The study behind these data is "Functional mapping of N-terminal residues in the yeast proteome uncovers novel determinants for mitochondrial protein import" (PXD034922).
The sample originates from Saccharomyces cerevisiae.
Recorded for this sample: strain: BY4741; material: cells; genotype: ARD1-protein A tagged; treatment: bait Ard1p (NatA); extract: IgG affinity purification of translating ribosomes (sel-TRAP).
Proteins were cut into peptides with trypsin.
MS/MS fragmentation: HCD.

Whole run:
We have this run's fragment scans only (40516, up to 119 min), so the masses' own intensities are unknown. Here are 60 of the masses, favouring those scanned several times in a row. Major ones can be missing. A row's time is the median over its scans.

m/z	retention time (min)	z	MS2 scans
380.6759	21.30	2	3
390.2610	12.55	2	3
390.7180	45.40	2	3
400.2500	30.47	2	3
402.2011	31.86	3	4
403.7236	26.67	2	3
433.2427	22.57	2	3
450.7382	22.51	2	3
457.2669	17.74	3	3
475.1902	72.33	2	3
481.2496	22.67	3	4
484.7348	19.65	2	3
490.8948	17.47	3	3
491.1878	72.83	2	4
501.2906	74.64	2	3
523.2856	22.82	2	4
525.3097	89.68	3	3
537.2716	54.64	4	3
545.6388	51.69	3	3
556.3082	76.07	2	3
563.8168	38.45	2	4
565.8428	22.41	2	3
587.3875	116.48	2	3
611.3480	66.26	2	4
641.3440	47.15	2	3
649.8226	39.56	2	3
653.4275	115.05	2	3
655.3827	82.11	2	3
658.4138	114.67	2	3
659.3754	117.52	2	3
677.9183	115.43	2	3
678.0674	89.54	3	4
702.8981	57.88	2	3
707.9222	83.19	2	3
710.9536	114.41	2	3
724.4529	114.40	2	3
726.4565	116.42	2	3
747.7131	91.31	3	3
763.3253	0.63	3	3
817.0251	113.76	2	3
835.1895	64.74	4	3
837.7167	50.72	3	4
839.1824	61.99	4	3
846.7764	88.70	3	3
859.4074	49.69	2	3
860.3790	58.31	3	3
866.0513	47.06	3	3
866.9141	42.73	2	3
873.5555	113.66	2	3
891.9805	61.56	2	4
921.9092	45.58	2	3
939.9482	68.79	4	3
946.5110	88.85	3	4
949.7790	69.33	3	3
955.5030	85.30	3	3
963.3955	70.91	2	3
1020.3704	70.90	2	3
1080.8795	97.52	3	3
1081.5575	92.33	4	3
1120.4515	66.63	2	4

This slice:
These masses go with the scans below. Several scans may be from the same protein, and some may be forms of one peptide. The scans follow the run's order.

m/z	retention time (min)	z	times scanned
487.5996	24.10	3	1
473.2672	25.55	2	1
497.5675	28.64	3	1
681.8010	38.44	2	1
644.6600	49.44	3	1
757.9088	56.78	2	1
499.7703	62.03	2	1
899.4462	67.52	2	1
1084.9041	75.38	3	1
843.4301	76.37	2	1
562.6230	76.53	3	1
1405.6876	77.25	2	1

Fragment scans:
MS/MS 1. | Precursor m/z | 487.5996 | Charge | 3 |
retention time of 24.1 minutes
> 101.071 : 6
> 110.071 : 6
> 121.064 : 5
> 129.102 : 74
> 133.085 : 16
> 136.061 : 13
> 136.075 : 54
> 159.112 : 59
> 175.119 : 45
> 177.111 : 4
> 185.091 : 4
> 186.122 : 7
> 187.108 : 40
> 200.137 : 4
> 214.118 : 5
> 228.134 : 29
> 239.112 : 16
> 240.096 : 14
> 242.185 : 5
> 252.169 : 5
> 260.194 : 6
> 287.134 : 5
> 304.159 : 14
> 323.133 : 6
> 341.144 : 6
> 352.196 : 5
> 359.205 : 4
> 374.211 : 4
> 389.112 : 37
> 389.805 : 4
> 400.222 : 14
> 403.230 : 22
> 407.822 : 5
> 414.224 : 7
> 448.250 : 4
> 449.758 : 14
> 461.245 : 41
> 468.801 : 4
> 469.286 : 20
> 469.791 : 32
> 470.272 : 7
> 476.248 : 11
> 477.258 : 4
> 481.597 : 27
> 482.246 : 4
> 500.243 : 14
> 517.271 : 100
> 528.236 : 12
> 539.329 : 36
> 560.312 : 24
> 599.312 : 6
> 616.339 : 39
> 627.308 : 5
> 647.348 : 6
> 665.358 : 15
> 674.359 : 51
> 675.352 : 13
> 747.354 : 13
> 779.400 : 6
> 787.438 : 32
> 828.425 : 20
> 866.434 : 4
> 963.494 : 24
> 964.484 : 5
Putative peptide: QQIKPSYVNVER
Chance of being right: 0.99
Matched peaks: 101.071 -> a1; 136.075 -> imm Y; 175.119 -> y1; 239.112 -> b2-H2O; 240.096 -> b2-NH3; 287.134 -> y2-NH3; 304.159 -> y2; 352.196 -> b3-H2O; 403.230 -> y3; 414.224 -> b7-H2O(2+); 476.248 -> internal KPSY; 481.597 -> precursor-H2O(3+); 482.246 -> y8(2+); 500.243 -> y4-NH3; 517.271 -> y4; 599.312 -> y5-NH3; 616.339 -> y5; 665.358 -> b6-NH3; 779.400 -> y6; 828.425 -> b7-NH3; 866.434 -> y7; 963.494 -> y8

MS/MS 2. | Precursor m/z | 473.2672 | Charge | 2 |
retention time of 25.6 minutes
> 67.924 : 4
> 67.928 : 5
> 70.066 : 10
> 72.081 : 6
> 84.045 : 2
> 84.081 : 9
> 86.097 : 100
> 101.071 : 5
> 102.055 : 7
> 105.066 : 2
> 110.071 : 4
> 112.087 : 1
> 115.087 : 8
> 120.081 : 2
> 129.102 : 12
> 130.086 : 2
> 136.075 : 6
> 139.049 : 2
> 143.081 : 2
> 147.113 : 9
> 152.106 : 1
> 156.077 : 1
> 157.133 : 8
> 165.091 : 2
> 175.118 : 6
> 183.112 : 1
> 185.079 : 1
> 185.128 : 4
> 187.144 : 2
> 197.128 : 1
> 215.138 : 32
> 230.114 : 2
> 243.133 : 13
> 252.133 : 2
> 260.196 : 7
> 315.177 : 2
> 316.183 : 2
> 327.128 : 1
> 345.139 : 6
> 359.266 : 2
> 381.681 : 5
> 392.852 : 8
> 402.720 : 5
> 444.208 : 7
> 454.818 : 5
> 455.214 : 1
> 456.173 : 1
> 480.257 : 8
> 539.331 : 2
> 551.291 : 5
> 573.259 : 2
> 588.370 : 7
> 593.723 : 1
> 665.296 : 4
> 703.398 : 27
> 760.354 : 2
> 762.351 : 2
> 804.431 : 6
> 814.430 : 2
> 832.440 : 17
Putative peptide: LEDTQVLK
Chance of being right: 0.99
Matched peaks: 72.081 -> imm V; 84.045 -> imm E-H2O; 84.081 -> imm K-NH3; 86.097 -> imm L/I; 101.071 -> imm Q; 102.055 -> imm E; 129.102 -> y1-H2O; 130.086 -> y1-NH3; 147.113 -> y1; 215.138 -> a2; 230.114 -> internal TQ; 243.133 -> b2; 260.196 -> y2; 327.128 -> internal DTQ-H2O; 345.139 -> internal DTQ; 359.266 -> y3; 444.208 -> internal DTQV; 588.370 -> y5; 703.398 -> y6; 814.430 -> y7-H2O; 832.440 -> y7

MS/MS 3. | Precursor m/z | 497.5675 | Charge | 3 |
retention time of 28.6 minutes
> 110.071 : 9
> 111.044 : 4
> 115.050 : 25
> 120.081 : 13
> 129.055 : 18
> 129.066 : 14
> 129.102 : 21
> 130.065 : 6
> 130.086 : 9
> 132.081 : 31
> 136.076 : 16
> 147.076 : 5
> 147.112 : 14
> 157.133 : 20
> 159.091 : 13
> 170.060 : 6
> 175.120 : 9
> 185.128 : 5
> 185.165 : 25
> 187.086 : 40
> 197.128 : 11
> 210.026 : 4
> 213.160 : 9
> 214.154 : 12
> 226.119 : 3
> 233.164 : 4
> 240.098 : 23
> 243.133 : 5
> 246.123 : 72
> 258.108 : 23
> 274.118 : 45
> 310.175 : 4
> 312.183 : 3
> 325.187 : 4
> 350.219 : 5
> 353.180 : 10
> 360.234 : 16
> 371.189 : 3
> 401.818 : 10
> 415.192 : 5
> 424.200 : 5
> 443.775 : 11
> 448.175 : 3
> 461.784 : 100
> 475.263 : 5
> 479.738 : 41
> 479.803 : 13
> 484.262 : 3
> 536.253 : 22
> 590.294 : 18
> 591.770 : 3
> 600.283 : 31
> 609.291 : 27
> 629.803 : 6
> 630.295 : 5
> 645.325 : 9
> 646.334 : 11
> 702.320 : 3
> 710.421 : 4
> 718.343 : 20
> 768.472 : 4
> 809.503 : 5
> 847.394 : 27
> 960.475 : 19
Putative peptide: SWEQLEQDDGRK
Chance of being right: 0.99
Matched peaks: 129.102 -> y1-H2O; 130.086 -> y1-NH3; 147.112 -> y1; 159.091 -> imm W; 246.123 -> a2; 274.118 -> b2; 360.234 -> y3; 415.192 -> y7-H2O(2+); 424.200 -> y7(2+); 475.263 -> y4; 536.253 -> y9-NH3(2+); 590.294 -> y5; 600.283 -> y10-H2O(2+); 609.291 -> y10(2+); 702.320 -> y11(2+); 718.343 -> y6; 847.394 -> y7; 960.475 -> y8

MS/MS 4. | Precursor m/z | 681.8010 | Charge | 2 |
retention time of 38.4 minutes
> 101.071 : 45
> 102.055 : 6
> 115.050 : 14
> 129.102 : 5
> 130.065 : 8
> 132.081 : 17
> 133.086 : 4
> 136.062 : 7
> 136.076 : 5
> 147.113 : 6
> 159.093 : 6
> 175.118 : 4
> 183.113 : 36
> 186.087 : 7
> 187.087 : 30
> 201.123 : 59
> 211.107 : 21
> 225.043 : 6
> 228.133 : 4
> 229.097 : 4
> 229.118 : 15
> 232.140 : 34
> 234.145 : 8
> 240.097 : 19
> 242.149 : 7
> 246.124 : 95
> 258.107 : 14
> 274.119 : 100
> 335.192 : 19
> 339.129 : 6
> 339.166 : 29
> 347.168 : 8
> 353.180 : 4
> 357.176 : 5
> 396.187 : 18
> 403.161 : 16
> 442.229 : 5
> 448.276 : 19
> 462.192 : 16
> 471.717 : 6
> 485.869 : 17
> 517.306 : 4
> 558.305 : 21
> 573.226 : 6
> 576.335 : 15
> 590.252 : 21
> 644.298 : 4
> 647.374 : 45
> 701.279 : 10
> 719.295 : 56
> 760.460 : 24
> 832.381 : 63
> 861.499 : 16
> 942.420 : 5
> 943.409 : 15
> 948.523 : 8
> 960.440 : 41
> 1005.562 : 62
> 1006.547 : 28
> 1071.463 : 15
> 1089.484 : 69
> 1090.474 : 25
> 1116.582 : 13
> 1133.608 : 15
Relative to scan 3, this peptide measures about 128.09 Da lighter. The peaks in common include that scan's b2. Shifted by that mass: that scan's y3 to 232.140 (y2 here), y4 to 347.168 (y3 here), y5 to 462.192 (y4 here), y6 to 590.252 (y5 here), y7 to 719.295 (y6 here).
Putative peptide: SWEQLEQDDGR
Chance of being right: 0.99
Matched peaks: 101.071 -> imm Q; 102.055 -> imm E; 159.093 -> imm W; 175.118 -> y1; 232.140 -> y2; 240.097 -> internal EQ-H2O; 242.149 -> internal QL; 246.124 -> a2; 258.107 -> internal EQ; 274.119 -> b2; 347.168 -> y3; 403.161 -> b3; 462.192 -> y4; 471.717 -> y8-H2O(2+); 573.226 -> y5-NH3; 590.252 -> y5; 644.298 -> b5; 701.279 -> y6-H2O; 719.295 -> y6; 832.381 -> y7; 942.420 -> y8-H2O; 943.409 -> y8-NH3; 960.440 -> y8; 1071.463 -> y9-H2O; 1089.484 -> y9

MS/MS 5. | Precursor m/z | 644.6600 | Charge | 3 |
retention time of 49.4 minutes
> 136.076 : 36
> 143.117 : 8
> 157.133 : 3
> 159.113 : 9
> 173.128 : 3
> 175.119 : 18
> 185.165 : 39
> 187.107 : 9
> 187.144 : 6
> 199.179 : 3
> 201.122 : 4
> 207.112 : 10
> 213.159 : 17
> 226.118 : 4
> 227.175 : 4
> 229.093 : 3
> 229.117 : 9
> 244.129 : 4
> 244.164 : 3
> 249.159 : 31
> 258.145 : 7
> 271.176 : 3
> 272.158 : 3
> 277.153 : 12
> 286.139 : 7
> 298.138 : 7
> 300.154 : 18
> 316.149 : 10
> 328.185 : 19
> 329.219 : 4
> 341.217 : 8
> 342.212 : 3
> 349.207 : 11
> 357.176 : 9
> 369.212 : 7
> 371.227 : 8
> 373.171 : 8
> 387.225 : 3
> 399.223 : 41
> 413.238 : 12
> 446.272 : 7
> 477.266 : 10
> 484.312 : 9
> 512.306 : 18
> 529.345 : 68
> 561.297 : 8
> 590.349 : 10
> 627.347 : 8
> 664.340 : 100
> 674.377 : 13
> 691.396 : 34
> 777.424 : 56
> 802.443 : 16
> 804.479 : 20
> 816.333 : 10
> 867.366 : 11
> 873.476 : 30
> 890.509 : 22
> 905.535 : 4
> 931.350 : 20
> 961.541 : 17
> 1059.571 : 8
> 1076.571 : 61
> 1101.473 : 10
Putative peptide: LYSFNSSNNTLTIQTTK
Chance of being right: 0.90
Matched peaks: 136.076 -> imm Y; 249.159 -> a2; 277.153 -> b2; 349.207 -> y3; 477.266 -> y4; 590.349 -> y5; 674.377 -> y6-NH3; 691.396 -> y6; 804.479 -> y7; 905.535 -> y8

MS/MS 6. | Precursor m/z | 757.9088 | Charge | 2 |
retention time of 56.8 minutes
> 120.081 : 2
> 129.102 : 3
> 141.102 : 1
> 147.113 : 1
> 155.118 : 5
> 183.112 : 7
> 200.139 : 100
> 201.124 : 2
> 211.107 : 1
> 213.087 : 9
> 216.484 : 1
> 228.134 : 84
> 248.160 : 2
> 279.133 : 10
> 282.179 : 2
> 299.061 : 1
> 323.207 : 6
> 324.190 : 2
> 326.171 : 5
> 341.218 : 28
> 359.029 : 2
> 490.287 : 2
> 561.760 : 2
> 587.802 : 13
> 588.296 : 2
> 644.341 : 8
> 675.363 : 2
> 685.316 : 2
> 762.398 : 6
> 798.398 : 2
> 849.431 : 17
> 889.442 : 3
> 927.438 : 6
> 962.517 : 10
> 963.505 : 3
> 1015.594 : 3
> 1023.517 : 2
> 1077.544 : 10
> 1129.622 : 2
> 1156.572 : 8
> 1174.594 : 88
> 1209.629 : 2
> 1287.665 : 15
Putative peptide: NILPDLSSNALETK
Chance of being right: 0.90
Matched peaks: 129.102 -> y1-H2O; 147.113 -> y1; 183.112 -> internal LS-H2O; 200.139 -> a2; 201.124 -> internal LS; 211.107 -> b2-NH3; 213.087 -> internal PD; 228.134 -> b2; 248.160 -> y2; 323.207 -> b3-H2O; 324.190 -> b3-NH3; 326.171 -> internal LPD; 341.218 -> b3; 490.287 -> y4; 587.802 -> y11(2+); 644.341 -> y12(2+); 675.363 -> y6; 762.398 -> y7; 849.431 -> y8; 962.517 -> y9; 1077.544 -> y10; 1156.572 -> y11-H2O; 1174.594 -> y11; 1287.665 -> y12

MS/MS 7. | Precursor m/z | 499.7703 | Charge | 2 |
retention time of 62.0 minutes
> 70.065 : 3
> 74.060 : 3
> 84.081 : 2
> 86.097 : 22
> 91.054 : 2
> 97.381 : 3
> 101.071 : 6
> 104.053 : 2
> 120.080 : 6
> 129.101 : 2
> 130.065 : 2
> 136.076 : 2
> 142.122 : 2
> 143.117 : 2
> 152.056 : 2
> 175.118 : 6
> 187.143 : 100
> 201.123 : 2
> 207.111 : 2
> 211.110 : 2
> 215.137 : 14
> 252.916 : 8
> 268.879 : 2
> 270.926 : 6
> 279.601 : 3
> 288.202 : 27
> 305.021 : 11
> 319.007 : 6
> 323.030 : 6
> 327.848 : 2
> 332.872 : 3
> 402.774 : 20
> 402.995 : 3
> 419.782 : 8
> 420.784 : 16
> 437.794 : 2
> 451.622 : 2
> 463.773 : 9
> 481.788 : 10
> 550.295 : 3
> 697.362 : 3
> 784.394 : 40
Putative peptide: TISFFDLR
Chance of being right: 0.98
Matched peaks: 74.060 -> a1; 86.097 -> imm L/I; 120.080 -> imm F; 175.118 -> y1; 187.143 -> a2; 201.123 -> internal IS; 215.137 -> b2; 288.202 -> y2; 550.295 -> y4; 697.362 -> y5; 784.394 -> y6

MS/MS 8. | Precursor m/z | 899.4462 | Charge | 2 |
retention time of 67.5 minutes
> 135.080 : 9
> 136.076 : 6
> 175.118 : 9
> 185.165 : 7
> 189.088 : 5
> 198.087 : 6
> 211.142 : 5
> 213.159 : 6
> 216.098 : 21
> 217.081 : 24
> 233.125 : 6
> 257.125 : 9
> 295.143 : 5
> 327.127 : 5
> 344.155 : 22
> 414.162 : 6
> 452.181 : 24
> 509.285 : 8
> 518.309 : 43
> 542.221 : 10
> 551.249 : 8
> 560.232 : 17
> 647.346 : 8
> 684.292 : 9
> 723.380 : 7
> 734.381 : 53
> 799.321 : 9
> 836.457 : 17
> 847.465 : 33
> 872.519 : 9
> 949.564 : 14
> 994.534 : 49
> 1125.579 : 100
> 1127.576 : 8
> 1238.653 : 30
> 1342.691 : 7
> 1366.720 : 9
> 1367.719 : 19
Putative peptide: SESQQIMFLSEPFVR
Chance of being right: 0.99
Matched peaks: 175.118 -> y1; 189.088 -> a2; 198.087 -> internal SQ-H2O; 216.098 -> internal SQ; 217.081 -> b2; 257.125 -> internal QQ; 344.155 -> internal SQQ; 414.162 -> b4-H2O; 518.309 -> y4; 542.221 -> b5-H2O; 560.232 -> b5; 647.346 -> y5; 734.381 -> y6; 847.465 -> y7; 994.534 -> y8; 1125.579 -> y9; 1238.653 -> y10; 1366.720 -> y11

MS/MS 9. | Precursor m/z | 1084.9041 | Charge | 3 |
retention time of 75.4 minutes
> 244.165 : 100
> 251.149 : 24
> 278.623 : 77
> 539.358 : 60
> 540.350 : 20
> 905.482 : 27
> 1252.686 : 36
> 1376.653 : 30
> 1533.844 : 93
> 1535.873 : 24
Putative peptide: LHPLTDDIADAVDLQTPAIGDEVLAEPVVPK with an M+1 precursor
Chance of being right: 0.55
Alternatives: LHPLTDDIADAVDLQ[Deamidated]TPAIGDEVLAEPVVPK (prob. 0.05)
The extra dalton could be deamidation or an isotope peak.
Matched peaks, assuming the first: 244.165 -> y2; 251.149 -> b2; 539.358 -> y5; 905.482 -> b8; 1252.686 -> y12; 1376.653 -> b13; 1533.844 -> y15

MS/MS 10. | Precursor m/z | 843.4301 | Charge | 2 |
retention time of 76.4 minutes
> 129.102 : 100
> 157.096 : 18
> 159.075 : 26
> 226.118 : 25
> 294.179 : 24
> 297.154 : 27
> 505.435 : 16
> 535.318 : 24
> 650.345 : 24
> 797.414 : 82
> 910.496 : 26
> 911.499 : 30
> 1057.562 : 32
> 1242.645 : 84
Putative peptide: GVSAEGQFIFDQIFK
Chance of being right: 0.99
Matched peaks: 129.102 -> a2; 157.096 -> b2; 159.075 -> internal SA; 226.118 -> b3-H2O; 294.179 -> y2; 297.154 -> b4-H2O; 535.318 -> y4; 650.345 -> y5; 797.414 -> y6; 910.496 -> y7; 911.499 -> y7 M+1; 1057.562 -> y8; 1242.645 -> y10

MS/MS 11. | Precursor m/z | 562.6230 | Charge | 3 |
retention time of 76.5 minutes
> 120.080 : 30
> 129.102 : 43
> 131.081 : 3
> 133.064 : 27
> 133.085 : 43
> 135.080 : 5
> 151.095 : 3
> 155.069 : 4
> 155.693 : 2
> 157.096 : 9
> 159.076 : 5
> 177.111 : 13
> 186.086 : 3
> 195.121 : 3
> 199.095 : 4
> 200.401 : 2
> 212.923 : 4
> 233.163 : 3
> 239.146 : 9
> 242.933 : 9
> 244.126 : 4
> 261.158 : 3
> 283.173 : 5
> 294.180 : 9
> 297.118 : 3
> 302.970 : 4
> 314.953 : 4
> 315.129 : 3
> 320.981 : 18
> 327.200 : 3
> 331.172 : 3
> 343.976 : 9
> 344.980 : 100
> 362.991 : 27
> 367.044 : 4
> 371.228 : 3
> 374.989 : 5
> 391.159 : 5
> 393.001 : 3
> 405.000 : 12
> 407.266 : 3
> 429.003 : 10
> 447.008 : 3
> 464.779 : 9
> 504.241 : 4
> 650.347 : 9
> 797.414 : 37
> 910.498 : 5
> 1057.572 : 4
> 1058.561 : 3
The same neutral mass as scan 10, in a different charge state and at about the same time. Recurring here: scan 10's b2, y2, y5, y6, y7 and y8.
Putative peptide: GVSAEGQFIFDQIFK
Chance of being right: 0.99
Matched peaks: 120.080 -> imm F; 129.102 -> a2; 157.096 -> b2; 244.126 -> b3; 294.180 -> y2; 297.118 -> internal EGQ-H2O; 315.129 -> internal EGQ; 391.159 -> internal FDQ; 407.266 -> y3; 504.241 -> internal IFDQ; 650.347 -> y5; 797.414 -> y6; 910.498 -> y7; 1057.572 -> y8

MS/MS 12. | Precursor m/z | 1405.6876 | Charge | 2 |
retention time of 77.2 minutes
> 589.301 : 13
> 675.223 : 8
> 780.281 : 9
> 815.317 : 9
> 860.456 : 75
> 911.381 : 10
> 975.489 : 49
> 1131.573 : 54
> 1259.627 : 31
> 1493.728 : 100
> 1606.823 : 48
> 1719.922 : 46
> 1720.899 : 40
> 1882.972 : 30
Putative peptide: SYYGENTLYLLSFQGVN[Deamidated]GTLGGNSVR
Chance of being right: 0.90
Matched peaks: 589.301 -> y6; 815.317 -> b7; 860.456 -> y9; 911.381 -> b8-NH3; 975.489 -> y10; 1131.573 -> y12; 1259.627 -> y13; 1493.728 -> y15; 1606.823 -> y16; 1719.922 -> y17; 1882.972 -> y18

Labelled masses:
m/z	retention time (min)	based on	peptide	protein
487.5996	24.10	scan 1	QQIKPSYVNVER	LSM12
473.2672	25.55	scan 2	LEDTQVLK	YGR054W
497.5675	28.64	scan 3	SWEQLEQDDGRK	LSM12
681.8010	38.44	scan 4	SWEQLEQDDGR	LSM12
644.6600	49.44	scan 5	LYSFNSSNNTLTIQTTK	LSM12
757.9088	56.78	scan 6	NILPDLSSNALETK	-
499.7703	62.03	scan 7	TISFFDLR	YGR054W
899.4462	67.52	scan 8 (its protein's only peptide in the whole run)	SESQQIMFLSEPFVR	MOB2 (rests on one peptide)
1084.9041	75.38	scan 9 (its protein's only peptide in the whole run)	LHPLTDDIADAVDLQTPAIGDEVLAEPVVPK with an M+1 precursor (uncertain)	GIS3, if the peptide is right (rests on one peptide)
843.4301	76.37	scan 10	GVSAEGQFIFDQIFK	LSM12
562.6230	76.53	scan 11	GVSAEGQFIFDQIFK	LSM12
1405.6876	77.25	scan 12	SYYGENTLYLLSFQGVN[Deamidated]GTLGGNSVR	YGR054W

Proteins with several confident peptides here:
- Scans 1, 3, 4, 5, 10 and 11: 5 peptides of Protein LSM12 (LSM12, P38828). These scans cover residues 27-43, 77-88, 110-124 and 174-185 of its 187 residues.
- Scans 2, 7 and 12: 3 peptides of Eukaryotic translation initiation factor 2A (YGR054W, P53235). These scans cover residues 261-286, 316-323 and 616-623 of its 642 residues.